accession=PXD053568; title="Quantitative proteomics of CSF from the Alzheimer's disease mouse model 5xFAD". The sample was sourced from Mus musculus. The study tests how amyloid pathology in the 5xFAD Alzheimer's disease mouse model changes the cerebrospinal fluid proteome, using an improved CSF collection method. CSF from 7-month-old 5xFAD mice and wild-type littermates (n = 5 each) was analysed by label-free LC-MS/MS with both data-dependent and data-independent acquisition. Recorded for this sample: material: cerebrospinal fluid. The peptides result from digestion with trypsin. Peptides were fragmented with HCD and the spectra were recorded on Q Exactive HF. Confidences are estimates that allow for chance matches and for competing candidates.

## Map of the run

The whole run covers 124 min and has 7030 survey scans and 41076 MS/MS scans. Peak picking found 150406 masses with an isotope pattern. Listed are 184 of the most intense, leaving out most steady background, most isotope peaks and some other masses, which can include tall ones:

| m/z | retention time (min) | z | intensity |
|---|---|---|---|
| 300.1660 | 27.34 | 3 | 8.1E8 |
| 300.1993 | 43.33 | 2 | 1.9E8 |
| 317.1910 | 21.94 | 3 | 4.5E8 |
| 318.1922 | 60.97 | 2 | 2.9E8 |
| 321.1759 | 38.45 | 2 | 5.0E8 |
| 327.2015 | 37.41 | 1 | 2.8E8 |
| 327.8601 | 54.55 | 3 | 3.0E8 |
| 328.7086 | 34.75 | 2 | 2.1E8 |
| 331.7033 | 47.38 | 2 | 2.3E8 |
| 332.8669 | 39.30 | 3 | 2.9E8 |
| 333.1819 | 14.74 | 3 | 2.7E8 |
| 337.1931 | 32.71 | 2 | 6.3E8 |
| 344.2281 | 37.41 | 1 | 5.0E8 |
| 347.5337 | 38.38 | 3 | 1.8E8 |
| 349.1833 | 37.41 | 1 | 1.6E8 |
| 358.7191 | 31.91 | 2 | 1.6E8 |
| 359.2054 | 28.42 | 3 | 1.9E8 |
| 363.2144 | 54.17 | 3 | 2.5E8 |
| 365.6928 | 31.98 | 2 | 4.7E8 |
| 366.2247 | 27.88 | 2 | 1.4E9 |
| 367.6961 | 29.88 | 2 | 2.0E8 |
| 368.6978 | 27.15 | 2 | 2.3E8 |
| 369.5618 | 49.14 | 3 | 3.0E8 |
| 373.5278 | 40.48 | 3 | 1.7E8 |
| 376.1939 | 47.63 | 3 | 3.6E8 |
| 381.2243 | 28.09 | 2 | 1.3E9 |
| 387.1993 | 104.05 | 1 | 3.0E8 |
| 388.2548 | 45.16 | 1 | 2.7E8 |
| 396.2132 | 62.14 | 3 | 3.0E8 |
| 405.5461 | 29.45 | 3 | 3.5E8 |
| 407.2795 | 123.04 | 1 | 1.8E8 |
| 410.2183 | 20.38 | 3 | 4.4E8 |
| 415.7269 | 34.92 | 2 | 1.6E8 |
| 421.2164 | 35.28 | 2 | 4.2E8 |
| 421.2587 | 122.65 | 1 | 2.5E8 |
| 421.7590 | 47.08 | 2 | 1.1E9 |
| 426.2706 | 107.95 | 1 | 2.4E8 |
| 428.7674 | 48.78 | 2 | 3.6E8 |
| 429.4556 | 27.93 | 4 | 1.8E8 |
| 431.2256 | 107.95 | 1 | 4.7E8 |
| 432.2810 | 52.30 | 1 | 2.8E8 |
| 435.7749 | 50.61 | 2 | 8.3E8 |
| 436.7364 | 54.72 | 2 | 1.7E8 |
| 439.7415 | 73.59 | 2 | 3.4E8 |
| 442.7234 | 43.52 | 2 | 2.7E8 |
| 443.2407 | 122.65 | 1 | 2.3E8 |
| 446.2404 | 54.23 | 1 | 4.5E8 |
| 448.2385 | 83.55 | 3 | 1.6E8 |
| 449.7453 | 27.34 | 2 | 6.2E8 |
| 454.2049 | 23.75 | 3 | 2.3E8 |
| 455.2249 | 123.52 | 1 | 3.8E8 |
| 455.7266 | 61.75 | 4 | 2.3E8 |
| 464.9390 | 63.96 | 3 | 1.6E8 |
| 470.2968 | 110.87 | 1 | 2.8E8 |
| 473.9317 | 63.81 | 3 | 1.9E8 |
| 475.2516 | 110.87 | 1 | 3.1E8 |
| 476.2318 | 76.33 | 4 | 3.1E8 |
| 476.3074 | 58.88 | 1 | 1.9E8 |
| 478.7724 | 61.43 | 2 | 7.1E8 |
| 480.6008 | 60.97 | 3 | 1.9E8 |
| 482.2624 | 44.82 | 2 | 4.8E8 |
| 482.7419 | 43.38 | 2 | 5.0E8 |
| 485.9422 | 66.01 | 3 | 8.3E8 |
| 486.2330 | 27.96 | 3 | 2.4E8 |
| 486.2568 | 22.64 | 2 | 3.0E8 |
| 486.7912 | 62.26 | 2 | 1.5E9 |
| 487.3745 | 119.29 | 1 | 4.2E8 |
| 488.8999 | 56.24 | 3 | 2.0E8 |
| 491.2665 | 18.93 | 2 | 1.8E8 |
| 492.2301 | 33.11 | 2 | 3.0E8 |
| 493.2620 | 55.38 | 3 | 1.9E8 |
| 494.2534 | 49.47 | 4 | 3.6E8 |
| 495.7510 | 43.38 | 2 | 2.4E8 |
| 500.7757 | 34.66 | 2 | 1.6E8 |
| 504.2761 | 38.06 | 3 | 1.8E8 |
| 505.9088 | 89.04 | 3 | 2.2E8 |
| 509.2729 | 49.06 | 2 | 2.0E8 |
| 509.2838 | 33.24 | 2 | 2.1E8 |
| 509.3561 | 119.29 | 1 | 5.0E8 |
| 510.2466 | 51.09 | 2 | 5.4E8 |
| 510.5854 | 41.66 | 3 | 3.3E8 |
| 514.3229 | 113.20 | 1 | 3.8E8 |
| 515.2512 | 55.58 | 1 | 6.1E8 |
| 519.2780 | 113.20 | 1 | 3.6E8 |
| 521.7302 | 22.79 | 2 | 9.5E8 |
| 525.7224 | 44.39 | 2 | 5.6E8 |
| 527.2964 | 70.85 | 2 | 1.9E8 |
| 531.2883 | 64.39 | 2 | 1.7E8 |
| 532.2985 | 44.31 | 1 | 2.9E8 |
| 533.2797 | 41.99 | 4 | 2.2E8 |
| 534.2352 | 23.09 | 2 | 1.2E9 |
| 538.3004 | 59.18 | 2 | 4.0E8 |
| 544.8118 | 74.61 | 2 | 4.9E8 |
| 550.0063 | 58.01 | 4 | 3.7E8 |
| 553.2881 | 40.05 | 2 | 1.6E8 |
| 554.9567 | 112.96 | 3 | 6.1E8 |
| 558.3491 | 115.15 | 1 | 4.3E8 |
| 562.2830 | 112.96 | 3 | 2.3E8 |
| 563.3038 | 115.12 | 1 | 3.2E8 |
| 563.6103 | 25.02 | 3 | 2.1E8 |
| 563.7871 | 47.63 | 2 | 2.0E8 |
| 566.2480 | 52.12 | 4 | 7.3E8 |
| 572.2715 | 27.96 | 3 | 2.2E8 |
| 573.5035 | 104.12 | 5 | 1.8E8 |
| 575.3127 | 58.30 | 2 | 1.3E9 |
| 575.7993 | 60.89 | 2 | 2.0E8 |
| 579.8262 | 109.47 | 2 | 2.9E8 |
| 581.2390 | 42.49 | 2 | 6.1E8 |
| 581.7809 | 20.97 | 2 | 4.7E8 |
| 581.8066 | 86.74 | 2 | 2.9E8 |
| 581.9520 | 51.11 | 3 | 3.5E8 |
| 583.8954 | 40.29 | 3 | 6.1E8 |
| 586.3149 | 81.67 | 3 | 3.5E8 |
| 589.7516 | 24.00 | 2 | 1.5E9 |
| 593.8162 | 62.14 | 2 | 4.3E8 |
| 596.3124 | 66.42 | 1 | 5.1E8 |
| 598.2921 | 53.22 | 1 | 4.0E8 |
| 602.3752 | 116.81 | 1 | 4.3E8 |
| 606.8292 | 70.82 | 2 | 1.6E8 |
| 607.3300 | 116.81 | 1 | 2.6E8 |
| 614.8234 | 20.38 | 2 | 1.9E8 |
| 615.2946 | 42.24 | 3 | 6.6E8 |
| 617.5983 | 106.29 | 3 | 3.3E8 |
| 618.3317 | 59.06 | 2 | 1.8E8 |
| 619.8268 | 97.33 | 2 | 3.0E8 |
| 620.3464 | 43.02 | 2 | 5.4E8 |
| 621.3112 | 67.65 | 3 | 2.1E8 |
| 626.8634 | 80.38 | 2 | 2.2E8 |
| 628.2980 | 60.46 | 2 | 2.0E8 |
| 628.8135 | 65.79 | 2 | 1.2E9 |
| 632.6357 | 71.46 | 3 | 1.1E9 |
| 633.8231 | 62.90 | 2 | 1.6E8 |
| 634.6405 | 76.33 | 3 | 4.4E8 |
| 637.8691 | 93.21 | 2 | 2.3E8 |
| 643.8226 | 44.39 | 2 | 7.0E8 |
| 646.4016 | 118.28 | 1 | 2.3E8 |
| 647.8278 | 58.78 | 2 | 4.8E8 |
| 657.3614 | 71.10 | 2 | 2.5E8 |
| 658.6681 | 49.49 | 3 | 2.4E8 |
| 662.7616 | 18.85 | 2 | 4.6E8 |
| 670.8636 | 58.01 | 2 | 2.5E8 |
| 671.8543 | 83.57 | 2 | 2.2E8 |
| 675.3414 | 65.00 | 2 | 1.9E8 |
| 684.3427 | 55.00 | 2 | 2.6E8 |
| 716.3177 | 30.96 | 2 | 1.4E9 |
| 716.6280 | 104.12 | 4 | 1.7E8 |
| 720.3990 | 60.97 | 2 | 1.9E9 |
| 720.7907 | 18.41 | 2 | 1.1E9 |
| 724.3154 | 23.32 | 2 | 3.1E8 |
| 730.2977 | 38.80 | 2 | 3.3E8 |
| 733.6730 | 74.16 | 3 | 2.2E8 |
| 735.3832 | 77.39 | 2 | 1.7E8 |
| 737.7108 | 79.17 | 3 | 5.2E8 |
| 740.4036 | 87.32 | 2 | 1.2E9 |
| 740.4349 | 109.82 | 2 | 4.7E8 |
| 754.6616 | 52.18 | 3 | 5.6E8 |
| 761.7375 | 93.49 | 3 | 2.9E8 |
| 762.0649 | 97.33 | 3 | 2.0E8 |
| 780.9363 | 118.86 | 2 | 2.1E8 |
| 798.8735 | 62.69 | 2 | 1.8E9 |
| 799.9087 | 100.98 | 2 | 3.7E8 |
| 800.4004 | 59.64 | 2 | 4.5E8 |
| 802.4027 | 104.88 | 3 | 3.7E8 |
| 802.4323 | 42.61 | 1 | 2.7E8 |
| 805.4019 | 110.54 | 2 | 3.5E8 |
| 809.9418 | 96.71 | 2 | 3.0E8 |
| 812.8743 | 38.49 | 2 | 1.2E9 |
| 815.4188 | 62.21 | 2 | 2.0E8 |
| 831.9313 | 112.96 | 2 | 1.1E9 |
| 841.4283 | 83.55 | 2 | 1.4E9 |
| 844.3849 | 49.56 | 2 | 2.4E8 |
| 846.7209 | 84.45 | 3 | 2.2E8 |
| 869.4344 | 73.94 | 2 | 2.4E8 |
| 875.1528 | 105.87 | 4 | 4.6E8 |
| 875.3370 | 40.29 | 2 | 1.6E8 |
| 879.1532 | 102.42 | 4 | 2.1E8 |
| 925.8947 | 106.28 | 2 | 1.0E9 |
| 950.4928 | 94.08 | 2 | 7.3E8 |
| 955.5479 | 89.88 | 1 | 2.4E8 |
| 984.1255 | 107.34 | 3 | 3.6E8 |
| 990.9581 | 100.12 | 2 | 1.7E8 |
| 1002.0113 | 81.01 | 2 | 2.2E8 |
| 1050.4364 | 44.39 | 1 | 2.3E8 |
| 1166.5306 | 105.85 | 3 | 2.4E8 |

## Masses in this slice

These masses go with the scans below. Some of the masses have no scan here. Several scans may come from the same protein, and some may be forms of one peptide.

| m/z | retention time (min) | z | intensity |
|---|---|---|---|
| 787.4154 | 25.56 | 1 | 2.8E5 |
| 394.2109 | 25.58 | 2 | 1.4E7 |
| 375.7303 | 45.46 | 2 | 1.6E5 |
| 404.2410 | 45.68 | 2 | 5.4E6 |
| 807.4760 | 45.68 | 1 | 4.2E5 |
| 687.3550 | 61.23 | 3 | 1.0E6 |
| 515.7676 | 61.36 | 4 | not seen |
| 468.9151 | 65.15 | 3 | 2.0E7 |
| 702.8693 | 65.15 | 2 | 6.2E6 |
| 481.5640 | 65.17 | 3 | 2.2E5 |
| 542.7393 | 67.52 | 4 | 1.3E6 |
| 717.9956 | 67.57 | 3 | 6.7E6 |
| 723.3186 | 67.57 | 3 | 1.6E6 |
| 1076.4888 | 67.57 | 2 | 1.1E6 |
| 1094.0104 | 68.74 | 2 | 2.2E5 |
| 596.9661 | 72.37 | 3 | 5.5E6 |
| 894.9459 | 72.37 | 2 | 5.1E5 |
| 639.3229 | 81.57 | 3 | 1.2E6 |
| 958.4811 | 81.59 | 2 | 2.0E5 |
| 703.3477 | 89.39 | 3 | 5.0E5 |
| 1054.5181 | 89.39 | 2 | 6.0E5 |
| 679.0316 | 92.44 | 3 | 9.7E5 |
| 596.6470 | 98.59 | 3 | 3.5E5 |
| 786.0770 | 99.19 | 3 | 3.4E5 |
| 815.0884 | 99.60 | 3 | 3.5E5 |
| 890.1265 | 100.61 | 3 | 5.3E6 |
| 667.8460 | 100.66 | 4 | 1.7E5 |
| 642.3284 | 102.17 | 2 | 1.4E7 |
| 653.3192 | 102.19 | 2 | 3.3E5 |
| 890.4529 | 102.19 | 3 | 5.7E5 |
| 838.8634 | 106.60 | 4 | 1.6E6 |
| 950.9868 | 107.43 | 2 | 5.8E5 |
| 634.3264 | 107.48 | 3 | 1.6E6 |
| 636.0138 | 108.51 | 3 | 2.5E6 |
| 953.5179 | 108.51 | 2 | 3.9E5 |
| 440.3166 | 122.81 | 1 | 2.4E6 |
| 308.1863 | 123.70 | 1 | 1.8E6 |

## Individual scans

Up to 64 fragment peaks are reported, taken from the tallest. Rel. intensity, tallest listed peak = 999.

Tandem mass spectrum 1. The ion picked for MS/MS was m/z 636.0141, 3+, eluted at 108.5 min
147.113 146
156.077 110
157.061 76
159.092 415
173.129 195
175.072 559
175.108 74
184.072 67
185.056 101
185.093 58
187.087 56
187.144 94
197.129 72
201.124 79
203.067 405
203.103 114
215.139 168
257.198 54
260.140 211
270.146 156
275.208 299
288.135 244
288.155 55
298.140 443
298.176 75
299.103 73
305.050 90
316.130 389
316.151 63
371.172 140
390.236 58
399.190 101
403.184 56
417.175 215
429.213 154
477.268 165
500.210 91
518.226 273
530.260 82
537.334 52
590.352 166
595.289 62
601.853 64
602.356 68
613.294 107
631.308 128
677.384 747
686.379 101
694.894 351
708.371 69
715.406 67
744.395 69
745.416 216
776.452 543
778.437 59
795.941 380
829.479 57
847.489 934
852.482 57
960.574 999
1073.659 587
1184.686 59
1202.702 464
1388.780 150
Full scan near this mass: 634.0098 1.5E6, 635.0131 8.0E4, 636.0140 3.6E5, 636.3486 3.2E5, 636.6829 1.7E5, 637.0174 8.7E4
Ions assigned:
y1 +K	147.113
y2 +K	275.208
y3 +D	390.236
y4 +S	477.268
y5 +L	590.352
y6 +S	677.384
y7 +V	776.452
y8 +A	847.489
y9 +L	960.574
y10 +I	1073.659
y10^2+	537.334
y11 +E	1202.702
y11^2+	601.853
y12 +W	1388.780
y12^2+	694.894
y13^2+ +T	745.416
y14^2+ +T	795.941
y15^2+ +I	852.482
b2 +DS	203.067
b3 +I	316.151
y2-H2O	257.198
y8-H2O	829.479
y11-H2O	1184.686
y12-NH3^2+	686.379
b2-H2O	185.056
b3-H2O	298.140
b4-H2O	399.190
a2	175.072
a3	288.155
internal SI-CO	173.129
internal TT-CO	175.108
internal TT-H2O	185.093
internal IT-CO	187.144
internal IT-H2O	197.129
internal SI	201.124
internal TT	203.103
internal IT	215.139
internal TW-CO	260.140
internal TW	288.135
internal WE	316.130
internal SLSD	403.184
internal TWE	417.175
internal WEI	429.213
internal TTWE	518.226
internal TWEI	530.260
immonium W	159.092
y11^2+ iso1	602.356
Best match: DSITTWEILAVSLSDKK
Probability correct: 99%
Other contenders: n/a
From: Complement C3 (C3, P01027)

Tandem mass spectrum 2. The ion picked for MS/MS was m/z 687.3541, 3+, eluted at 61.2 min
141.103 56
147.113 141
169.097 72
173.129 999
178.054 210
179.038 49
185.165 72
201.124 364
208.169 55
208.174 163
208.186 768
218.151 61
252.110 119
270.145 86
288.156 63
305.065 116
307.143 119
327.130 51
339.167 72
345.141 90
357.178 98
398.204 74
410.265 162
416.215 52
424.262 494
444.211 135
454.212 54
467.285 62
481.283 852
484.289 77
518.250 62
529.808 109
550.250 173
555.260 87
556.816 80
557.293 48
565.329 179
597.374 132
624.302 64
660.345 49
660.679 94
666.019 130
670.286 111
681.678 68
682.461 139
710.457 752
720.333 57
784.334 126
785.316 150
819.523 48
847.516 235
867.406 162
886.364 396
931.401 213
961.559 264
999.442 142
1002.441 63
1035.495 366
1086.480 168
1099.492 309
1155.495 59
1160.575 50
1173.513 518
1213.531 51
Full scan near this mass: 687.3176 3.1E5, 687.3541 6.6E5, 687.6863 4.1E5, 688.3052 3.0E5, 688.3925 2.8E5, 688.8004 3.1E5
Ions assigned:
y1 +K	147.113
y2 +A	218.151
y6	624.302
y7 +C[+57.0215]	784.334
y8 +F	931.401
y9 +A	1002.441
y10 +P	1099.492
y10^2+	550.250
y11 +N	1213.531
b4	484.289
b5 +L	597.374
b6 +L	710.457
b7 +H	847.516
b7^2+	424.262
b8 +N	961.559
b8^2+	481.283
b9^2+ +P	529.808
b10^2+ +A	565.329
y2-NH3	201.124
y7-CH4SO	720.333
y8-CH4SO	867.406
y10-CH4SO	1035.495
y10-CH4SO^2+	518.250
b10-NH3^2+	556.816
a6	682.461
a7	819.523
parent-CH4SO^3+	666.019
parent-NH3^3+	681.678
internal PA-CO	141.103
internal PA	169.097
internal HN	252.110
Best match: VRVELLHNPAFC[+57.0215]SM[+15.9949]ATAK
Probability correct: 99%
Other contenders: n/a
From: Complement C3 (C3, P01027)

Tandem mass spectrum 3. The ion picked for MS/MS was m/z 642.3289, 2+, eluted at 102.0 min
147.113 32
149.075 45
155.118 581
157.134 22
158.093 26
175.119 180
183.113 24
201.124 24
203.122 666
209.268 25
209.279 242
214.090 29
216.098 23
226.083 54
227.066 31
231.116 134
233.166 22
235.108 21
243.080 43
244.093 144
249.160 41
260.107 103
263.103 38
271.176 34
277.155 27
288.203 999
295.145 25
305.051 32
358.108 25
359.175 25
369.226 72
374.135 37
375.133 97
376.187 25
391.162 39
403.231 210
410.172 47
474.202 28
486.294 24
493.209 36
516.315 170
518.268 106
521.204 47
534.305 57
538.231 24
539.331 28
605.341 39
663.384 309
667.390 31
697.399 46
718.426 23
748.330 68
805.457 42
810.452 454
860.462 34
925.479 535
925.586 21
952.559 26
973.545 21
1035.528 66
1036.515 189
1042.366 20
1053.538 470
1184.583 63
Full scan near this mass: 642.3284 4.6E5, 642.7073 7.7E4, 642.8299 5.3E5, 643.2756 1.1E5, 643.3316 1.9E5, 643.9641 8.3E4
Ions assigned:
y1 +R	175.119
y2 +L	288.203
y3 +D	403.231
y4 +I	516.315
y5 +F	663.384
y6 +F	810.452
y7 +D	925.479
y8 +Q	1053.538
y9 +M	1184.583
b2 +VM	231.116
b3 +Q	359.175
b4 +D	474.202
y1-NH3	158.093
y2-NH3	271.176
y8-H2O	1035.528
y8-NH3	1036.515
y8-H2O^2+	518.268
a2	203.122
internal QD-CO	216.098
internal DF-CO	235.108
internal QD	244.093
internal MQ	260.107
internal DF	263.103
internal FF	295.145
internal MQD	375.133
internal FID	376.187
internal QDF	391.162
internal DFF	410.172
internal QDFF	538.231
Best match: VMQDFFIDLR
Probability correct: 99%
Other contenders: n/a
From: Complement C3 (C3, P01027)

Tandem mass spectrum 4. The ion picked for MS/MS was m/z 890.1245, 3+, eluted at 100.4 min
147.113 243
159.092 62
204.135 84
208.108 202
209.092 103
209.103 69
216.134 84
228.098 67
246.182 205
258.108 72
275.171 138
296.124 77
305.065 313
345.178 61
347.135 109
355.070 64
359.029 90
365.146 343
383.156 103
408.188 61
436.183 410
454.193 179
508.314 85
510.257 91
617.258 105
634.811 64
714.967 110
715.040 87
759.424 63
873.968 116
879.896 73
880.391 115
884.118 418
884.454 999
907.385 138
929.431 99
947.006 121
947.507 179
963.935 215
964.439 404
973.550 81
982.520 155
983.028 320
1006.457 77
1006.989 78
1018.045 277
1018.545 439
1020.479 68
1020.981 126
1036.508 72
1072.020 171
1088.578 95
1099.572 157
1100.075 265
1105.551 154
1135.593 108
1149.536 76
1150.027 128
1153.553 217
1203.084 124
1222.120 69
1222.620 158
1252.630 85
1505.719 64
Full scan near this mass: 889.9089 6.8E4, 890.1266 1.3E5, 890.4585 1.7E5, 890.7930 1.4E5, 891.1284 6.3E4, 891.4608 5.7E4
Ions assigned:
y1 +K	147.113
y2 +V	246.182
y4 +YV	508.314
y13^2+	759.424
y16^2+ +FNN	947.006
y17^2+ +A	982.520
y18^2+ +A	1018.045
y19^2+ +Y	1099.572
y22^2+ +SSA	1222.120
b2-H2O	208.108
b2-NH3	209.092
b3-NH3	296.124
b4-NH3	383.156
b5-NH3	454.193
b6-NH3	617.258
b17-H2O^2+	929.431
b19-H2O^2+	1036.508
b20-H2O^2+	1072.020
b21-H2O^2+	1153.553
b22-H2O^2+	1203.084
b23-H2O^2+	1252.630
parent-H2O^3+	884.118
parent-NH3^3+	884.454
immonium W	159.092
y16^2+ iso1	947.507
y17^2+ iso1	983.028
y18^2+ iso1	1018.545
y19^2+ iso1	1100.075
y22^2+ iso1	1222.620
Best match: QPSSAYAAFNNRPPSTWLTAYVVK
Probability correct: 90%
Other contenders: n/a
From: Complement C3 (C3, P01027)

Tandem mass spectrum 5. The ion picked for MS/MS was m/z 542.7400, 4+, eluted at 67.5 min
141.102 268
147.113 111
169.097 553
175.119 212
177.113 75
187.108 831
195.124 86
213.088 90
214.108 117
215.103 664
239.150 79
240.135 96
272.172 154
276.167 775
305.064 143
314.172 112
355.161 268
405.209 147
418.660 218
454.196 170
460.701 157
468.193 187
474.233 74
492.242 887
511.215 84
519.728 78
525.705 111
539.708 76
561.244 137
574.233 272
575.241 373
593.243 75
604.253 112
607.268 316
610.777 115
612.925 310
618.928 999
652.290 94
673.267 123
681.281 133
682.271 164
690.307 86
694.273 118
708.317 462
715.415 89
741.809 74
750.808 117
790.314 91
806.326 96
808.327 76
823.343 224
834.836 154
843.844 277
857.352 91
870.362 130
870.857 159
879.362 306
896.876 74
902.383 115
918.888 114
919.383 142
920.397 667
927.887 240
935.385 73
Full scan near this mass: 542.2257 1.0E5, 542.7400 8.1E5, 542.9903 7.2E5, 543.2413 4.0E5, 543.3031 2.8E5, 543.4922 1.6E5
Ions assigned:
y1 +R	175.119
y2 +T	276.167
y3 +E	405.209
y4 +S	492.242
y5 +D	607.268
y6 +T	708.317
y7 +D	823.343
y8 +P	920.397
y8^2+	460.701
y12^2+	694.273
y13^2+ +L	750.808
y14^2+ +D	808.327
y15^2+ +A	843.844
y16^2+ +A	879.362
y17^2+ +P	927.887
b2 +VD	215.103
b3 +V	314.172
y4-H2O	474.233
y6-H2O	690.307
y8-H2O	902.383
y13-H2O^2+	741.809
y15-H2O^2+	834.836
y16-H2O^2+	870.362
y17-H2O^2+	918.888
y17-NH3^2+	919.383
a2	187.108
internal PA-CO	141.102
internal PA	169.097
internal PD	213.088
internal PAA	240.135
internal PAAD	355.161
y16-H2O^2+ iso1	870.857
Best match: VDVPAADLSDQVPDTDSETR with a calcium ion in place of two protons (+37.947 Da) (unlocalised)
Probability correct: 90%
Other contenders: n/a
From: Complement C3 (C3, P01027)

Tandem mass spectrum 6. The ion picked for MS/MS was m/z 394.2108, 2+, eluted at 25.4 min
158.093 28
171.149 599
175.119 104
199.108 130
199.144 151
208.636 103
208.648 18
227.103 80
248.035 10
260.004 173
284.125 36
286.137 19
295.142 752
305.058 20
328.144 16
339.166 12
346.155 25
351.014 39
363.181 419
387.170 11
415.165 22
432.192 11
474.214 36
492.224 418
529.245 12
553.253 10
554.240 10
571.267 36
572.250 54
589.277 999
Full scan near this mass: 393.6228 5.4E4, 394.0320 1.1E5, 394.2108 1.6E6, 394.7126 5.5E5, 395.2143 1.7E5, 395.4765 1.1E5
Ions assigned:
y1 +R	175.119
y3 +GM	363.181
y4 +E	492.224
y5 +P	589.277
y5^2+	295.142
b2 +VV	199.144
y1-NH3	158.093
y3-NH3	346.155
y4-H2O	474.214
y5-H2O	571.267
y5-NH3	572.250
y5-H2O^2+	286.137
a2	171.149
internal PE-CO	199.108
internal PE	227.103
internal PEG	284.125
internal PEGM	415.165
Best match: VVPEGMR
Probability correct: 99%
Other contenders: n/a
From: Complement C3 (C3, P01027)

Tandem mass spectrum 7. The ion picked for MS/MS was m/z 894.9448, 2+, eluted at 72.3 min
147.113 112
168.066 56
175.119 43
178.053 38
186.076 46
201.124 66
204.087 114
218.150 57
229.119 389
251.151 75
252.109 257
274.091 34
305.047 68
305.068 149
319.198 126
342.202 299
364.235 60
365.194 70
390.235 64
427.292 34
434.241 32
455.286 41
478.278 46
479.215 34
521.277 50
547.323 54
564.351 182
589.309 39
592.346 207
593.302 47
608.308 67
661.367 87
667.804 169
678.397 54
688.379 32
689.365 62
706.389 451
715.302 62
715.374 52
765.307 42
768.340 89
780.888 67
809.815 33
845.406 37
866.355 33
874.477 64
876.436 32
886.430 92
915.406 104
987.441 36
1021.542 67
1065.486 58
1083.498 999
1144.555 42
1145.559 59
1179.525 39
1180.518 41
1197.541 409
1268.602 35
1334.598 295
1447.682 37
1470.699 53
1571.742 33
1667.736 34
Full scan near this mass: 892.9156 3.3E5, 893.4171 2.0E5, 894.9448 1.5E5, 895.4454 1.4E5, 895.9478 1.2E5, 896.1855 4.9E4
Ions assigned:
y1 +K	147.113
y2 +A	218.150
y3 +T	319.198
y4 +A	390.235
y5 +M	521.277
y6 +S	608.308
y7 +C[+57.0215]	768.340
y8 +F	915.406
y10 +PA	1083.498
y11 +N	1197.541
y12 +H	1334.598
y12^2+	667.804
y13 +L	1447.682
y14^2+ +L	780.888
y15^2+ +E	845.406
b2 +VE	229.119
b3 +L	342.202
b4 +L	455.286
b5 +H	592.346
b6 +N	706.389
b8 +PA	874.477
b9 +F	1021.542
b11 +C[+57.0215]S	1268.602
b13 +MA	1470.699
b14 +T	1571.742
y10-H2O	1065.486
y11-H2O	1179.525
y11-NH3	1180.518
b6-H2O	688.379
b6-NH3	689.365
a2	201.124
a4	427.292
a5	564.351
a6	678.397
parent-NH3^2+	886.430
internal LH	251.151
internal HN	252.109
internal LLH	364.235
internal LHN	365.194
internal LLHN	478.278
Best match: VELLHNPAFC[+57.0215]SMATAK
Probability correct: 99%
Other contenders: n/a
From: Complement C3 (C3, P01027)

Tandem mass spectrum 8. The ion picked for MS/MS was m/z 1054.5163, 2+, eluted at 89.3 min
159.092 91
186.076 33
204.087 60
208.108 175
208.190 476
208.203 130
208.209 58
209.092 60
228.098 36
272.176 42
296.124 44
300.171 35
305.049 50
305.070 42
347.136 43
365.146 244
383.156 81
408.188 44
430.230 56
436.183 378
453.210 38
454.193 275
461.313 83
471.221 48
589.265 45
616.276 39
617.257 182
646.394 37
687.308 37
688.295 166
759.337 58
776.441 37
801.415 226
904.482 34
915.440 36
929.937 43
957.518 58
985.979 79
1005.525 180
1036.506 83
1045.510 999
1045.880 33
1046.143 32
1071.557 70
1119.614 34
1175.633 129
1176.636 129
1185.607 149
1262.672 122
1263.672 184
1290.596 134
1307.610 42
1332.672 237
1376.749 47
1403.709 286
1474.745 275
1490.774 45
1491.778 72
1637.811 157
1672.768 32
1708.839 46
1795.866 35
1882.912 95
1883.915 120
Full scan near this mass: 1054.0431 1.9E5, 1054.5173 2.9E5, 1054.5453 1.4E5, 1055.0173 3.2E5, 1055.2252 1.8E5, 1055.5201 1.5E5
Ions assigned:
y7	801.415
y8 +R	957.518
y9 +N	1071.557
y10 +N	1185.607
y11 +F	1332.672
y12 +A	1403.709
y13 +A	1474.745
y14 +Y	1637.811
y15 +A	1708.839
y16 +S	1795.866
y17 +S	1882.912
b5	471.221
b12	1307.610
b2-H2O	208.108
b2-NH3	209.092
b3-NH3	296.124
b4-NH3	383.156
b5-H2O	453.210
b5-NH3	454.193
b6-H2O	616.276
b6-NH3	617.257
b7-H2O	687.308
b7-NH3	688.295
b8-NH3	759.337
b12-NH3	1290.596
b16-NH3	1672.768
b17-NH3^2+	929.937
b18-H2O^2+	985.979
parent-H2O^2+	1045.510
internal WL-CO	272.176
internal WL	300.171
immonium W	159.092
y17 iso1	1883.915
Best match: QPSSAYAAFNNRPPSTWLT
Probability correct: 99%
Other contenders: n/a
From: Complement C3 (C3, P01027)

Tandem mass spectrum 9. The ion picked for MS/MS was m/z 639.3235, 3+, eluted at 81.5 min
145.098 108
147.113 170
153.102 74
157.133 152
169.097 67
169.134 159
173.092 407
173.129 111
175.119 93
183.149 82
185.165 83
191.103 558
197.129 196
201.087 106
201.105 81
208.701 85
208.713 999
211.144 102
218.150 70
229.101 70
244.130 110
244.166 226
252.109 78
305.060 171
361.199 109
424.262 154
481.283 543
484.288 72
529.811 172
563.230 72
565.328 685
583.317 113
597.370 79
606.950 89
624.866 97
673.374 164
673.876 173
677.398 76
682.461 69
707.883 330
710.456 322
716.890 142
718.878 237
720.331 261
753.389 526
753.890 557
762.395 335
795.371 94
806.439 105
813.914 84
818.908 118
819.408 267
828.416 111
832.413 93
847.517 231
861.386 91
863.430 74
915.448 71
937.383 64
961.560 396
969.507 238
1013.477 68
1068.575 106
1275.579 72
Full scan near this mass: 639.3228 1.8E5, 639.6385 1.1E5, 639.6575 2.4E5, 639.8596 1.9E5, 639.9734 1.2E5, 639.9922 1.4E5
Compared with scan 2, the neutral mass is about 144.09 Da lighter. Recurring here: that scan's b5, b6, b7, b7^2+, b8, b8^2+, b9^2+ and b10^2+.
Ions assigned:
y2 +TA	191.103
b4	484.288
b5 +L	597.370
b6 +L	710.456
b7 +H	847.517
b7^2+	424.262
b8 +N	961.560
b8^2+	481.283
b9^2+ +P	529.811
b10^2+ +A	565.328
b12^2+ +FC[+57.0215]	718.878
b13^2+ +S	762.395
b15^2+ +MA	863.430
y2-H2O	173.092
y3-H2O	244.130
b13-H2O^2+	753.389
b14-H2O^2+	818.908
b14-NH3^2+	819.408
a6	682.461
internal PA	169.097
internal HN	252.109
internal PAFC[+57.0215]S	563.230
b13-H2O^2+ iso1	753.890
Best match: VRVELLHNPAFC[+57.0215]SMATA
Probability correct: 99%
Other contenders: n/a
From: Complement C3 (C3, P01027)

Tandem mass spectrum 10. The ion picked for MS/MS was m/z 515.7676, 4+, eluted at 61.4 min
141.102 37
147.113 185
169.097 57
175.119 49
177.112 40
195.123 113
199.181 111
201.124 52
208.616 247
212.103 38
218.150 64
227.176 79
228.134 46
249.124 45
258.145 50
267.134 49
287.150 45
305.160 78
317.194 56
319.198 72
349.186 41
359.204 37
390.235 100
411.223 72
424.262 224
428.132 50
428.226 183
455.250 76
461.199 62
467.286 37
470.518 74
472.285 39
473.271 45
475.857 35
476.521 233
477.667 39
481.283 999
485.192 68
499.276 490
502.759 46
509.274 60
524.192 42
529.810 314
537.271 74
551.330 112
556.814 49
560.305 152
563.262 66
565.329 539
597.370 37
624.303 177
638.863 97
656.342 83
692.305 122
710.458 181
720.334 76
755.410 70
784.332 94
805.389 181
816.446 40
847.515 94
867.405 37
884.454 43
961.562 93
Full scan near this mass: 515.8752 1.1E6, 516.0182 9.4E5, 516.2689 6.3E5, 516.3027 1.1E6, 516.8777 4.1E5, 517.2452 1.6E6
Same neutral mass as scan 2, in a different charge state and at about the same time. The peaks in common include scan 2's b8, b8^2+, b9^2+, b10^2+, y1, y2, y6 and y7.
Ions assigned:
y1 +K	147.113
y2 +A	218.150
y3 +T	319.198
y4 +A	390.235
y5 +M[+15.9949]	537.271
y6 +S	624.303
y7 +C[+57.0215]	784.332
b5	597.370
b6 +L	710.458
b7 +H	847.515
b7^2+	424.262
b8 +N	961.562
b8^2+	481.283
b9^2+ +P	529.810
b10^2+ +A	565.329
b11^2+ +F	638.863
y2-NH3	201.124
y5-CH4SO	473.271
y6-CH4SO	560.305
y7-CH4SO	720.334
y8-CH4SO	867.405
b10-NH3^2+	556.814
internal PA-CO	141.102
internal PA	169.097
internal LL-CO	199.181
internal NP	212.103
internal LL	227.176
Best match: VRVELLHNPAFC[+57.0215]SM[+15.9949]ATAK
Probability correct: 99%
Other contenders: n/a
From: Complement C3 (C3, P01027)

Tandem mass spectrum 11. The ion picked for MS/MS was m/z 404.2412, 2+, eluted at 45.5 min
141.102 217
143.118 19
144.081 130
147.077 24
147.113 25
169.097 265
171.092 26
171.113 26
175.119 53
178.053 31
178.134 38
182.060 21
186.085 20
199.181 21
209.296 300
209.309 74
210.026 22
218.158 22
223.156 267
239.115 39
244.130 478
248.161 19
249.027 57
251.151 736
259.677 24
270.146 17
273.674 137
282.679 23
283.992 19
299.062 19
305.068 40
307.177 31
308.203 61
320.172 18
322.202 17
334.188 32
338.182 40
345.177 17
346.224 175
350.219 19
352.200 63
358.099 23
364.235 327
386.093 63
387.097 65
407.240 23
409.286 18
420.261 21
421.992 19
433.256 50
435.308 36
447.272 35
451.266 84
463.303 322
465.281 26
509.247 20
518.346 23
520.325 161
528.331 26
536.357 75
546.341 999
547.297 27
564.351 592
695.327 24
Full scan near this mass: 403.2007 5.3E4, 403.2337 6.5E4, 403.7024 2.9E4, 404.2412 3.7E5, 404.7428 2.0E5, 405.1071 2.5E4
Ions assigned:
y2 +AG	147.077
y3 +P	244.130
y4 +T	345.177
b2 +HL	251.151
b3 +I	364.235
b4 +V	463.303
b5 +T	564.351
b5^2+	282.679
b3-H2O	346.224
b5-H2O	546.341
b5-H2O^2+	273.674
b6-H2O^2+	322.202
a2	223.156
a4	435.308
a5	536.357
internal PA-CO	141.102
internal PA	169.097
internal TPA	270.146
Best match: HLIVTPAG
Probability correct: 95%
Other contenders: n/a
From: Complement C3 (C3, P01027)

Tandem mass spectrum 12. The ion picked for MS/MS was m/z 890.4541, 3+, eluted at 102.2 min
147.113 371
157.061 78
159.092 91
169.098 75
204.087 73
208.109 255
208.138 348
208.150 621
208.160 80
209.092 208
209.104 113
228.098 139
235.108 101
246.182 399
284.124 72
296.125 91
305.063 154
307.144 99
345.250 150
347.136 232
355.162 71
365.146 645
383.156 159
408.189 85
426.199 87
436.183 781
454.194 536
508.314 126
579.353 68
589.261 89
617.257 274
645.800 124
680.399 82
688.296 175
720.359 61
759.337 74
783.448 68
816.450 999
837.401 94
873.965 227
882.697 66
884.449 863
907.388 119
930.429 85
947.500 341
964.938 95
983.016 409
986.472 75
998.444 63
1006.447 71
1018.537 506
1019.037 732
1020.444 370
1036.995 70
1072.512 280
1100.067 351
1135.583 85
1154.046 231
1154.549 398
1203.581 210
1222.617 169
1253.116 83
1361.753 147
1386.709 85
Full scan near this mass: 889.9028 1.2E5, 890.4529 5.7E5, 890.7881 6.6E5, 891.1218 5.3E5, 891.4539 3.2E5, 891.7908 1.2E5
Relative to scan 4, the neutral mass is about 0.99 Da heavier. The peaks in common include scan 4's y1, y2 and y4. Moved by the same mass, divided by the ion's charge: scan 4's y16^2+ to 947.500, y17^2+ to 983.016, y18^2+ to 1018.537, y19^2+ to 1100.067, y22^2+ to 1222.617.
Ions assigned:
y1 +K	147.113
y2 +V	246.182
y3 +V	345.250
y4 +Y	508.314
y5 +A	579.353
y6 +T	680.399
y12	1361.753
y14^2+ +NR	816.450
y15^2+ +N[+0.9840]	873.965
y16^2+ +F	947.500
y17^2+ +A	983.016
y18^2+ +A	1018.537
y19^2+ +Y	1100.067
y20^2+ +A	1135.583
y22^2+ +SS	1222.617
b2-H2O	208.109
b2-NH3	209.092
b3-NH3	296.125
b4-NH3	383.156
b5-NH3	454.194
b6-NH3	617.257
b7-NH3	688.296
b8-NH3	759.337
b10-H2O	1020.444
b12-H2O^2+	645.800
b17-NH3^2+	930.429
b18-H2O^2+	986.472
b19-H2O^2+	1036.995
b20-H2O^2+	1072.512
b21-H2O^2+	1154.046
b21-NH3^2+	1154.549
b22-H2O^2+	1203.581
b23-H2O^2+	1253.116
parent-H2O^3+	884.449
internal AY	235.108
immonium W	159.092
y18^2+ iso1	1019.037
Best match: QPSSAYAAFN[+0.9840]NRPPSTWLTAYVVK
Probability correct: 95%
Other contenders: n/a
From: Complement C3 (C3, P01027)

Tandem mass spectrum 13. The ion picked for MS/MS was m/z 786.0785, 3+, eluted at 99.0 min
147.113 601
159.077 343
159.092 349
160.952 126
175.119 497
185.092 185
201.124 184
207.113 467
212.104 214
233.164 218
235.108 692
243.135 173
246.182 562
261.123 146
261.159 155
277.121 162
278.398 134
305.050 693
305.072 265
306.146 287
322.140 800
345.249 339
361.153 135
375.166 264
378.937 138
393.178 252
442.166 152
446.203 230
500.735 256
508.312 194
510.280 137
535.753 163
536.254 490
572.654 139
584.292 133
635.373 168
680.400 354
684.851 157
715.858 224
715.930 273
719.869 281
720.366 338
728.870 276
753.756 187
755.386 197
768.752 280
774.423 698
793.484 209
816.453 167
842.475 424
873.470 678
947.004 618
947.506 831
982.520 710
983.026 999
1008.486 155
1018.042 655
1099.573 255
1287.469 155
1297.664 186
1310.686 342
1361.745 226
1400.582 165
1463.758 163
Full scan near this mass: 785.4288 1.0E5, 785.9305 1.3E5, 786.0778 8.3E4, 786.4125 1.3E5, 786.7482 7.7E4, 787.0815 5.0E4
Against scan 4, the neutral mass is about 312.14 Da lighter. Shared peaks include scan 4's y1, y2, y4, y16^2+, y17^2+, y18^2+ and y19^2+.
Ions assigned:
y1 +K	147.113
y2 +V	246.182
y3 +V	345.249
y4 +Y	508.312
y6 +TA	680.400
y7 +L	793.484
y12	1361.745
y14^2+ +NR	816.453
y15^2+ +N	873.470
y16^2+ +F	947.004
y17^2+ +A	982.520
y18^2+ +A	1018.042
y19^2+ +Y	1099.573
b2 +SA	159.077
b3 +Y	322.140
b4 +A	393.178
b4-H2O	375.166
b5-H2O	446.203
internal AYA	306.146
immonium W	159.092
y16^2+ iso1	947.506
y17^2+ iso1	983.026
Best match: SAYAAFNNRPPSTWLTAYVVK
Probability correct: 99%
Other contenders: n/a
From: Complement C3 (C3, P01027)

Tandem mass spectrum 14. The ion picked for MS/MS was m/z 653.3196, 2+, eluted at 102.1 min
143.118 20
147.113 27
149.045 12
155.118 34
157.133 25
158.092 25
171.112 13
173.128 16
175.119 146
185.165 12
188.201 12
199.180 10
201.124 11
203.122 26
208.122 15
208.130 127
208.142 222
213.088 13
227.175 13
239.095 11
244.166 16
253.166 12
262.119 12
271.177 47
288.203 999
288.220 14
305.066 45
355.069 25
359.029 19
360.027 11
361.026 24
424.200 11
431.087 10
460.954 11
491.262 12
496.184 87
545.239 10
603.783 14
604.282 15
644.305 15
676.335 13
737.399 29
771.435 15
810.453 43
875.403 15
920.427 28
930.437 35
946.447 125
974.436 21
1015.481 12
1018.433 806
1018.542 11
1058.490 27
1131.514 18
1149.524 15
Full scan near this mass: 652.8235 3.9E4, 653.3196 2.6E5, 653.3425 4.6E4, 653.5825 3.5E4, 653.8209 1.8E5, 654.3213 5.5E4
Ions assigned:
y1 +R	175.119
y2 +L	288.203
y6	810.453
y9^2+ +MQD[+21.9819]	603.783
b4	496.184
b8	1018.433
b9 +L	1131.514
y1-NH3	158.092
y2-NH3	271.177
y7-NH3	930.437
y8-NH3	1058.490
a2	203.122
internal D[+21.9819]FFI	545.239
y9^2+ iso1	604.282
Best match: VMQDFFIDLR with a sodium ion in place of a proton (+21.982 Da) (unlocalised)
Probability correct: 30%
Other contenders: none of these [70%]
From: Complement C3 (C3, P01027), if the peptide is right

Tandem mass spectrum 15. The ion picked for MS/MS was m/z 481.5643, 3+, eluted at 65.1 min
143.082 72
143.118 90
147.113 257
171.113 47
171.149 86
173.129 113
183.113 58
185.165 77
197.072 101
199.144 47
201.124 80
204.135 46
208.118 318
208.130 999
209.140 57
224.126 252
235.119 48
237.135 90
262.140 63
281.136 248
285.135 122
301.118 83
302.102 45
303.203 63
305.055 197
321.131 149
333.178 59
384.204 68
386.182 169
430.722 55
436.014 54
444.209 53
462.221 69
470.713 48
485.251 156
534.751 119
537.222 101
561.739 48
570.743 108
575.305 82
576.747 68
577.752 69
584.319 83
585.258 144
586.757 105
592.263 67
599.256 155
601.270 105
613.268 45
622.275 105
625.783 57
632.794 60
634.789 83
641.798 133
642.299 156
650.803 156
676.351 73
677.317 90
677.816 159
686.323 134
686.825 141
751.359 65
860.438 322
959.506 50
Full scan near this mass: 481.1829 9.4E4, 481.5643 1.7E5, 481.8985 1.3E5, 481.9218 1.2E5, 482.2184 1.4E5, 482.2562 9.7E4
Ions assigned:
y1 +K	147.113
y3 +GV	303.203
y8^2+	470.713
y10^2+ +FN	601.270
y11^2+ +V	650.803
y12^2+ +A	686.323
b2 +AA	143.082
b10^2+	570.743
b11^2+ +G	599.256
y10-H2O^2+	592.263
y11-H2O^2+	641.798
y12-H2O^2+	677.317
y12-NH3^2+	677.816
b5-H2O	485.251
b10-H2O^2+	561.739
y11-H2O^2+ iso1	642.299
y12^2+ iso1	686.825
Best match: AAVFNHFISDGVK plus a calcium ion in place of two protons (+37.947 Da), site not determined
Probability correct: 90%
Other contenders: n/a
From: Complement C3 (C3, P01027)

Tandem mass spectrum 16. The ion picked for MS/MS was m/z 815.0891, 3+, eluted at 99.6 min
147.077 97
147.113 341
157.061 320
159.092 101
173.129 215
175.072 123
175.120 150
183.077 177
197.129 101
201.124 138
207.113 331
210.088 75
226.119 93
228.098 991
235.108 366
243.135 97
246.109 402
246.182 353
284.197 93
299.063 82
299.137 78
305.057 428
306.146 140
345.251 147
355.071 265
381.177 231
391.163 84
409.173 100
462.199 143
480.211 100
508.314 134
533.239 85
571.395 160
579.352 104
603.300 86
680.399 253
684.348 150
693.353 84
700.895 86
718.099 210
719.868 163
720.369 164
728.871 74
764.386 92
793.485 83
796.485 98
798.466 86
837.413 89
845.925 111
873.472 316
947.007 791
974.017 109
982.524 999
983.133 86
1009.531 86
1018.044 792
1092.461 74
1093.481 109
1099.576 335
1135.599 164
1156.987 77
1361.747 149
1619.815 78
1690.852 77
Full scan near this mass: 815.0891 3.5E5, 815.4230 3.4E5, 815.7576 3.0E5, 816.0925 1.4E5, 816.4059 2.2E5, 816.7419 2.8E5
Compared with scan 13, this peptide measures about 87.03 Da heavier. Recurring here: scan 13's y6, y7, y12, y15^2+, y16^2+, y17^2+, y18^2+ and y19^2+. Shifted by that mass: that scan's b2 to 246.109 (b3 here), b3 to 409.173 (b4 here), b4 to 480.211 (b5 here).
Ions assigned:
y1 +K	147.113
y2 +V	246.182
y3 +V	345.251
y3^2+	173.129
y4 +Y	508.314
y5 +A	579.352
y6 +T	680.399
y7 +L	793.485
y12	1361.747
y15^2+ +NNR	873.472
y16^2+ +F	947.007
y17^2+ +A	982.524
y18^2+ +A	1018.044
y19^2+ +Y	1099.576
b2 +SS	175.072
b3 +A	246.109
b4 +Y	409.173
b5 +A	480.211
y17-NH3^2+	974.017
y18-NH3^2+	1009.531
b2-H2O	157.061
b3-H2O	228.098
b4-H2O	391.163
b5-H2O	462.199
b6-H2O	533.239
a2	147.077
a4	381.177
internal AY-CO	207.113
internal AY	235.108
internal AYA	306.146
immonium W	159.092
Best match: SSAYAAFNNRPPSTWLTAYVVK
Probability correct: 99%
Other contenders: n/a
From: Complement C3 (C3, P01027)

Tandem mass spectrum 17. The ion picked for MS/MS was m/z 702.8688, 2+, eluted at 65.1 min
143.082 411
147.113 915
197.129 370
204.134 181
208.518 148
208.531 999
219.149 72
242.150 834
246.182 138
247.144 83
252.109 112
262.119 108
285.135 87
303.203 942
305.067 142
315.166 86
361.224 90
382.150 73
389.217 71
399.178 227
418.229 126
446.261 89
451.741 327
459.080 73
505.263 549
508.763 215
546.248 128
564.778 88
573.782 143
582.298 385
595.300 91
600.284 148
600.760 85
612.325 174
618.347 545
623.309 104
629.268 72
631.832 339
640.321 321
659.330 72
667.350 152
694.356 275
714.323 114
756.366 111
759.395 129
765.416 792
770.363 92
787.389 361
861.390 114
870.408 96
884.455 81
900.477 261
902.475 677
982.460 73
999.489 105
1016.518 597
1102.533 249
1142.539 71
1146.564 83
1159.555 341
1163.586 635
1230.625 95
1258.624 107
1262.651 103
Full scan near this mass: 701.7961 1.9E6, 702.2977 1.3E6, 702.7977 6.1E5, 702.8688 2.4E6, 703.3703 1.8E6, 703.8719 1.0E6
Relative to scan 15, the neutral mass is about 37.95 Da lighter. Shared peaks include scan 15's b2, y1 and y3. Moved by the same mass, divided by the ion's charge: scan 15's y8^2+ to 451.741, y10^2+ to 582.298, y11^2+ to 631.832, y12^2+ to 667.350.
Ions assigned:
y1 +K	147.113
y2 +V	246.182
y3 +G	303.203
y4 +D	418.229
y5 +S	505.263
y6 +I	618.347
y7 +F	765.416
y8 +H	902.475
y8^2+	451.741
y9 +N	1016.518
y9^2+	508.763
y10 +F	1163.586
y10^2+	582.298
y11 +V	1262.651
y11^2+	631.832
y12^2+ +A	667.350
b2 +AA	143.082
b3 +V	242.150
b4 +F	389.217
b6 +NH	640.321
b7 +F	787.389
b8 +I	900.477
b10 +SD	1102.533
b11 +G	1159.555
b12 +V	1258.624
y9-NH3	999.489
y10-NH3	1146.564
y10-NH3^2+	573.782
b7-NH3	770.363
b11-NH3	1142.539
a4	361.224
a6	612.325
a7	759.395
a12	1230.625
parent-NH3^2+	694.356
internal VF-CO	219.149
internal VF	247.144
internal NH	252.109
internal FN	262.119
internal HF	285.135
internal FNH	399.178
internal FNHF	546.248
Best match: AAVFNHFISDGVK
Probability correct: 99%
Other contenders: n/a
From: Complement C3 (C3, P01027)

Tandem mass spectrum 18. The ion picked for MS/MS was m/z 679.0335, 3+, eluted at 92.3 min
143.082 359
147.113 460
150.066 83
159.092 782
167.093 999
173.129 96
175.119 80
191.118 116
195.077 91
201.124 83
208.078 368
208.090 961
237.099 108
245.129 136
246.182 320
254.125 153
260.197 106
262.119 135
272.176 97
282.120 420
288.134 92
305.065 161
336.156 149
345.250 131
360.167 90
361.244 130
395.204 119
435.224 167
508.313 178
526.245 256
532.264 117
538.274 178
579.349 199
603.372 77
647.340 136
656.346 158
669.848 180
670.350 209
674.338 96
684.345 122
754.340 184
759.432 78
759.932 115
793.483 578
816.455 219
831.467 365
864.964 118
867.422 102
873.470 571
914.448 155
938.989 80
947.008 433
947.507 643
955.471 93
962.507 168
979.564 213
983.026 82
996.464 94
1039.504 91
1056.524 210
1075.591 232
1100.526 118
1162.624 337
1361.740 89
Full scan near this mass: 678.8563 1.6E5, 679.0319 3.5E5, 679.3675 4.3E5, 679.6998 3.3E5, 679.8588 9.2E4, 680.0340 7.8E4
Against scan 13, the neutral mass is about 321.13 Da lighter. Recurring here: that scan's y2, y3, y4, y7, y12, y14^2+, y15^2+ and y16^2+.
Ions assigned:
y1 +K	147.113
y2 +V	246.182
y3 +V	345.250
y3^2+	173.129
y4 +Y	508.313
y5 +A	579.349
y7 +LT	793.483
y8 +W	979.564
y12	1361.740
y13^2+ +R	759.432
y14^2+ +N	816.455
y15^2+ +N	873.470
y16^2+ +F	947.008
b2 +AA	143.082
b6	674.338
b9 +PPS	955.471
b10 +T	1056.524
y15-NH3^2+	864.964
b10-NH3	1039.504
internal TAY	336.156
internal TAYV	435.224
internal FNNR	532.264
immonium W	159.092
y13^2+ iso1	759.932
y16^2+ iso1	947.507
Best match: AAFNNRPPSTWLTAYVVK
Probability correct: 99%
Other contenders: n/a
From: Complement C3 (C3, P01027)

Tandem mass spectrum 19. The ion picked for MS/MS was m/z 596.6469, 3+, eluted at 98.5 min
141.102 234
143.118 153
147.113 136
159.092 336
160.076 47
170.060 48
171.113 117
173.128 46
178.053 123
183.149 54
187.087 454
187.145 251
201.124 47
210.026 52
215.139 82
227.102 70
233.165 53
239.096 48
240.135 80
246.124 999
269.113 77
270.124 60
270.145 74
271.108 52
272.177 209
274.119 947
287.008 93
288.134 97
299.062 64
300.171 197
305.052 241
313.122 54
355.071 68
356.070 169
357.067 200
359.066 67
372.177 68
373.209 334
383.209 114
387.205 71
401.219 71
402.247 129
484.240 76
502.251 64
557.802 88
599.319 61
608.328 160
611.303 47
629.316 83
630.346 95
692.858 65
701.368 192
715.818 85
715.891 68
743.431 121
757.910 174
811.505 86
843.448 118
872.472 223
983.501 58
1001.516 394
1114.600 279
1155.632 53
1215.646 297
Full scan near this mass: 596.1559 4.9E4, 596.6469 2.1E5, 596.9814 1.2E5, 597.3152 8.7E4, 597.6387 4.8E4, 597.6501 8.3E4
Ions assigned:
y1 +K	147.113
y3 +PE	373.209
y4 +E	502.251
y5 +K	630.346
y6 +L	743.431
y7 +E	872.472
y8 +E	1001.516
y9 +I	1114.600
y9^2+	557.802
y10 +T	1215.646
y10^2+	608.328
y11^2+ +W	701.368
y12^2+ +L	757.910
b2 +SW	274.119
b3 +L	387.205
y4-H2O	484.240
y8-H2O	983.501
y10-H2O^2+	599.319
y11-NH3^2+	692.858
a2	246.124
internal TI-CO	187.145
internal TI	215.139
internal EP	227.102
internal WT-H2O	270.124
internal WL-CO	272.177
internal WT	288.134
internal WL	300.171
internal IEE	372.177
internal LWT-H2O	383.209
internal LWT	401.219
immonium W	159.092
Best match: SWLWTIEELKEPEK
Probability correct: 99%
Other contenders: n/a
From: Complement C3 (C3, P01027)

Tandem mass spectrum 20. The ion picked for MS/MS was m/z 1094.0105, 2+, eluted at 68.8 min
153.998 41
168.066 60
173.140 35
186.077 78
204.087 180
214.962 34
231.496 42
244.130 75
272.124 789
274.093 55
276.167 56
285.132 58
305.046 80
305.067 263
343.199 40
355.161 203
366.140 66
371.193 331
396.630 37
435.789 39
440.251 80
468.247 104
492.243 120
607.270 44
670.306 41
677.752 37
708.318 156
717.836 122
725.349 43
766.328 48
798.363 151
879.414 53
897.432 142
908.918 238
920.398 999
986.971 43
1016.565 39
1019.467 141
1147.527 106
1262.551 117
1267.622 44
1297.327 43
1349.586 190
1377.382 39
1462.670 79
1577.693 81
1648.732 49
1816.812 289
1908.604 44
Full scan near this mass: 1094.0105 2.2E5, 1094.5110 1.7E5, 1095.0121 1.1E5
Against scan 5, the neutral mass is about 19.08 Da heavier. Recurring here: that scan's y2, y4, y5, y6 and y8.
Ions assigned:
y2 +TR	276.167
y4 +SE	492.243
y5 +D	607.270
y6 +T	708.318
y8 +PD	920.398
y9 +V	1019.467
y10 +Q	1147.527
y11 +D	1262.551
y12 +S	1349.586
y13 +L	1462.670
y14 +D	1577.693
y15 +A	1648.732
y17 +PA	1816.812
y17^2+	908.918
b2 +[+57.0215]-VD	272.124
b3 +V	371.193
b4 +P	468.247
b7 +AAD	725.349
b12	1267.622
a2	244.130
a3	343.199
a4	440.251
internal PAAD	355.161
Best match: [+57.0215]-VDVPAADLSDQVPDTDSETR
Probability correct: 70%
Other contenders: none of these [30%]
From: Complement C3 (C3, P01027), if the peptide is right

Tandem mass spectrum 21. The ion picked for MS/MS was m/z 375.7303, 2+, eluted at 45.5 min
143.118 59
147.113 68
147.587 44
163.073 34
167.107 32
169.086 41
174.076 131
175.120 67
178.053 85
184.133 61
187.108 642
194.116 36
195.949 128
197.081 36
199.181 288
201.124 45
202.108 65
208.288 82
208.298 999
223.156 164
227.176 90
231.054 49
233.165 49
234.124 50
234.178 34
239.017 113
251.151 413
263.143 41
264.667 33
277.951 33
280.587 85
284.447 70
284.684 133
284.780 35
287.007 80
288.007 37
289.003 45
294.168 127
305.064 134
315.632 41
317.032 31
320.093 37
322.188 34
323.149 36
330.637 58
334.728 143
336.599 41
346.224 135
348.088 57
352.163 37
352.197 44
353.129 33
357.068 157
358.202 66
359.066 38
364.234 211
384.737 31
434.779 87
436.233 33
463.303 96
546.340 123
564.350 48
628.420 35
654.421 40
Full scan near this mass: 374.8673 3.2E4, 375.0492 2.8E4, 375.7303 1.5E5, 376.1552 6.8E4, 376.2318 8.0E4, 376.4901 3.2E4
Relative to scan 11, this peptide measures about 57.02 Da lighter. Recurring here: scan 11's b2, b3, b4 and b5. Moved by the same mass: scan 11's y3 to 187.108 (y2 here).
Ions assigned:
y2 +PA	187.108
b2 +HL	251.151
b3 +I	364.234
b4 +V	463.303
b5 +T	564.350
b3-H2O	346.224
b5-H2O	546.340
a2	223.156
Best match: HLIVTPA
Probability correct: 85%
Other contenders: none of these [15%]
From: Complement C3 (C3, P01027)

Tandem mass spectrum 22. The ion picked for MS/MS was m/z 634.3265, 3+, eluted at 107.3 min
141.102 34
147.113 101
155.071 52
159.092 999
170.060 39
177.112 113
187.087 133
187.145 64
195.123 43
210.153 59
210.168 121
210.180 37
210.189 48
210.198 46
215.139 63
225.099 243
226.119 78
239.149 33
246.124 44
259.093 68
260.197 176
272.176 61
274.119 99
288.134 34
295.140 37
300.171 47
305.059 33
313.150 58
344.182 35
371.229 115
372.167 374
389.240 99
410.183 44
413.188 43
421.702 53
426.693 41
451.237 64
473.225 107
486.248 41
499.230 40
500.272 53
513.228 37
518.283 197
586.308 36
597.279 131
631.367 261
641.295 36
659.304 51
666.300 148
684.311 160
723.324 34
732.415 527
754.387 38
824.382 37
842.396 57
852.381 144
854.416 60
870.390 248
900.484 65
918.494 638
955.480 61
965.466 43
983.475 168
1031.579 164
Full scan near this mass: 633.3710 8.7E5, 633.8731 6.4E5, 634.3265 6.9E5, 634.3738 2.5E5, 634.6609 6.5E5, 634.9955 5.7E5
Ions assigned:
y1 +K	147.113
y2 +L	260.197
y3 +E	389.240
y3^2+	195.123
y4 +E	518.283
y5 +I	631.367
y6 +T	732.415
y7 +W	918.494
y8 +L	1031.579
b2 +SH	225.099
b3 +F	372.167
b5 +PQ	597.279
b6 +S	684.311
b7 +W	870.390
b8 +L	983.475
y3-H2O	371.229
y4-H2O	500.272
y7-H2O	900.484
y7-NH3^2+	451.237
b6-H2O	666.300
b7-H2O	852.381
b7-H2O^2+	426.693
b8-H2O	965.466
a7	842.396
a8	955.480
internal TI-CO	187.145
internal TI	215.139
internal PQ	226.119
internal SW-CO	246.124
internal EE	259.093
internal WL-CO	272.176
internal SW	274.119
internal WT	288.134
internal PQS-H2O	295.140
internal WL	300.171
internal PQS	313.150
internal TIE	344.182
internal TIEE	473.225
internal WLW	486.248
internal PQSW	499.230
immonium W	159.092
Best match: SHFPQSWLWTIEELK
Probability correct: 99%
Other contenders: n/a
From: Complement C3 (C3, P01027)

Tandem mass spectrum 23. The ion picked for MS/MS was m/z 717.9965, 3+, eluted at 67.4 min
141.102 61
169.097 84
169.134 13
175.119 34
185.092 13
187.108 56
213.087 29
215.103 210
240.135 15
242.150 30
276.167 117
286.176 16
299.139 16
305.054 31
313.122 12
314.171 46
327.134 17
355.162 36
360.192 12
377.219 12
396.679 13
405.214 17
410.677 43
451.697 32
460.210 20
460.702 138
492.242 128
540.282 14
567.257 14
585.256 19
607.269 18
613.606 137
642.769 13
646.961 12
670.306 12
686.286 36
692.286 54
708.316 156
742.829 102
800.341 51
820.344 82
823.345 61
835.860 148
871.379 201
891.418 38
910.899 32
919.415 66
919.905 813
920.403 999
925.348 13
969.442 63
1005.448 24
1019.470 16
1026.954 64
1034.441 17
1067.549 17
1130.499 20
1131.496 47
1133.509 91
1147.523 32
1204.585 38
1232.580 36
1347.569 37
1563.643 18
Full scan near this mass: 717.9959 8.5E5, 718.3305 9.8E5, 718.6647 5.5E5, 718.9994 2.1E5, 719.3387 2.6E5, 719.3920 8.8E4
Relative to scan 5, the neutral mass is about 15.96 Da lighter. The peaks in common include scan 5's y2, y3, y4, y5, y6, y7, y8 and y8^2+. Shifted by that mass, divided by the ion's charge: scan 5's y12^2+ to 686.286, y13^2+ to 742.829, y14^2+ to 800.341, y15^2+ to 835.860, y16^2+ to 871.379.
Ions assigned:
y1 +R	175.119
y2 +T	276.167
y3 +E	405.214
y4 +S	492.242
y5 +D	607.269
y6 +T	708.316
y7 +D	823.345
y8 +P	920.403
y8^2+	460.702
y9 +V	1019.470
y10 +Q	1147.523
y11^2+ +D[+21.9819]	642.769
y12^2+ +S	686.286
y13^2+ +L	742.829
y14^2+ +D	800.341
y15^2+ +A	835.860
y16^2+ +A	871.379
y17^2+ +P	919.905
y17^3+	613.606
y18^2+ +V	969.442
y19^2+ +D	1026.954
b2 +VD	215.103
b3 +V	314.171
b10	1005.448
b11 +Q	1133.509
b12 +V	1232.580
y8-H2O^2+	451.697
y10-NH3	1130.499
y17-H2O^2+	910.899
a2	187.108
a3	286.176
a12	1204.585
internal PA-CO	141.102
internal PA	169.097
internal PD-CO	185.092
internal PD	213.087
internal PAA	240.135
internal PAAD	355.162
Best match: VDVPAADLSDQVPDTDSETR and a sodium ion in place of a proton (+21.982 Da), position not fixed by the fragments
Probability correct: 90%
Other contenders: n/a
From: Complement C3 (C3, P01027)

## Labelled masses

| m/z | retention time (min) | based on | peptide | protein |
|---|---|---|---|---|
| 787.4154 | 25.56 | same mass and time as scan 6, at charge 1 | VVPEGMR | C3 |
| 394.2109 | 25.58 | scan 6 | VVPEGMR | C3 |
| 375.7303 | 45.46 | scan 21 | HLIVTPA | C3 |
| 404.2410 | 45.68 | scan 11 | HLIVTPAG | C3 |
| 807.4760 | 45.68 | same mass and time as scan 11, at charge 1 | HLIVTPAG | C3 |
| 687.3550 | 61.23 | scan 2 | VRVELLHNPAFC[+57.0215]SM[+15.9949]ATAK | C3 |
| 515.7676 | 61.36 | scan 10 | VRVELLHNPAFC[+57.0215]SM[+15.9949]ATAK | C3 |
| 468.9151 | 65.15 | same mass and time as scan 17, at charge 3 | AAVFNHFISDGVK | C3 |
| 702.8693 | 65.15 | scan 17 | AAVFNHFISDGVK | C3 |
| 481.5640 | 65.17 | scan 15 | AAVFNHFISDGVK plus a calcium ion in place of two protons (+37.947 Da), site not determined | C3 |
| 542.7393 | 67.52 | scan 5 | VDVPAADLSDQVPDTDSETR plus a calcium ion in place of two protons (+37.947 Da), site not determined | C3 |
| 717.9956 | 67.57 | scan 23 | VDVPAADLSDQVPDTDSETR, carrying a sodium ion in place of a proton (+21.982 Da) at an undetermined site | C3 |
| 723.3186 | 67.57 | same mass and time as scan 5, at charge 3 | VDVPAADLSDQVPDTDSETR and a calcium ion in place of two protons (+37.947 Da), position not fixed by the fragments | C3 |
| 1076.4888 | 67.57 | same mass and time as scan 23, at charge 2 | VDVPAADLSDQVPDTDSETR plus a sodium ion in place of a proton (+21.982 Da), site not determined | C3 |
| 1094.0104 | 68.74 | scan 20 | [+57.0215]-VDVPAADLSDQVPDTDSETR (uncertain) | C3, if the peptide is right |
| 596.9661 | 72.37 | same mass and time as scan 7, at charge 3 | VELLHNPAFC[+57.0215]SMATAK | C3 |
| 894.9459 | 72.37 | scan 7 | VELLHNPAFC[+57.0215]SMATAK | C3 |
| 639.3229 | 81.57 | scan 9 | VRVELLHNPAFC[+57.0215]SMATA | C3 |
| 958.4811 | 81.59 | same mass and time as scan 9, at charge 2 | VRVELLHNPAFC[+57.0215]SMATA | C3 |
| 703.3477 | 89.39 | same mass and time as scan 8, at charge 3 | QPSSAYAAFNNRPPSTWLT | C3 |
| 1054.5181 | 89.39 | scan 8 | QPSSAYAAFNNRPPSTWLT | C3 |
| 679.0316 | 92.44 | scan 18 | AAFNNRPPSTWLTAYVVK | C3 |
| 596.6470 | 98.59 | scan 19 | SWLWTIEELKEPEK | C3 |
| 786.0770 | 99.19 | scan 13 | SAYAAFNNRPPSTWLTAYVVK | C3 |
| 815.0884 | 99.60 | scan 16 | SSAYAAFNNRPPSTWLTAYVVK | C3 |
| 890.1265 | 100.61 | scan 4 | QPSSAYAAFNNRPPSTWLTAYVVK | C3 |
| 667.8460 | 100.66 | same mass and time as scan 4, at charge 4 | QPSSAYAAFNNRPPSTWLTAYVVK | C3 |
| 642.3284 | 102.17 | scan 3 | VMQDFFIDLR | C3 |
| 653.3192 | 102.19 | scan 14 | VMQDFFIDLR with a sodium ion in place of a proton (+21.982 Da); the site is not settled (only a guess) | C3, if the peptide is right |
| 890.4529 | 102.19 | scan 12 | QPSSAYAAFN[+0.9840]NRPPSTWLTAYVVK | C3 |
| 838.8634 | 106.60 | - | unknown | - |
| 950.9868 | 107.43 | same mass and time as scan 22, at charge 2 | SHFPQSWLWTIEELK | C3 |
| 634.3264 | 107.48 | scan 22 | SHFPQSWLWTIEELK | C3 |
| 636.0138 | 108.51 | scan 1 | DSITTWEILAVSLSDKK | C3 |
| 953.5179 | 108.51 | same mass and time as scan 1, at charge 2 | DSITTWEILAVSLSDKK | C3 |
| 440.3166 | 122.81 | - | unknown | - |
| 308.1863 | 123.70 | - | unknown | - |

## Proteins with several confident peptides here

- Scans 1, 2, 3, 4, 5, 6, 7, 8, 9, 10, 11, 12, 13, 15, 16, 17, 18, 19, 21, 22 and 23: 17 peptides of Complement C3 (C3, P01027). These scans cover residues 765-783, 797-813, 825-834, 862-879, 914-926, 931-937, 960-979, 1002-1009 and 1061-1084 of its 1663 residues. Scans 14 and 20 may belong here too.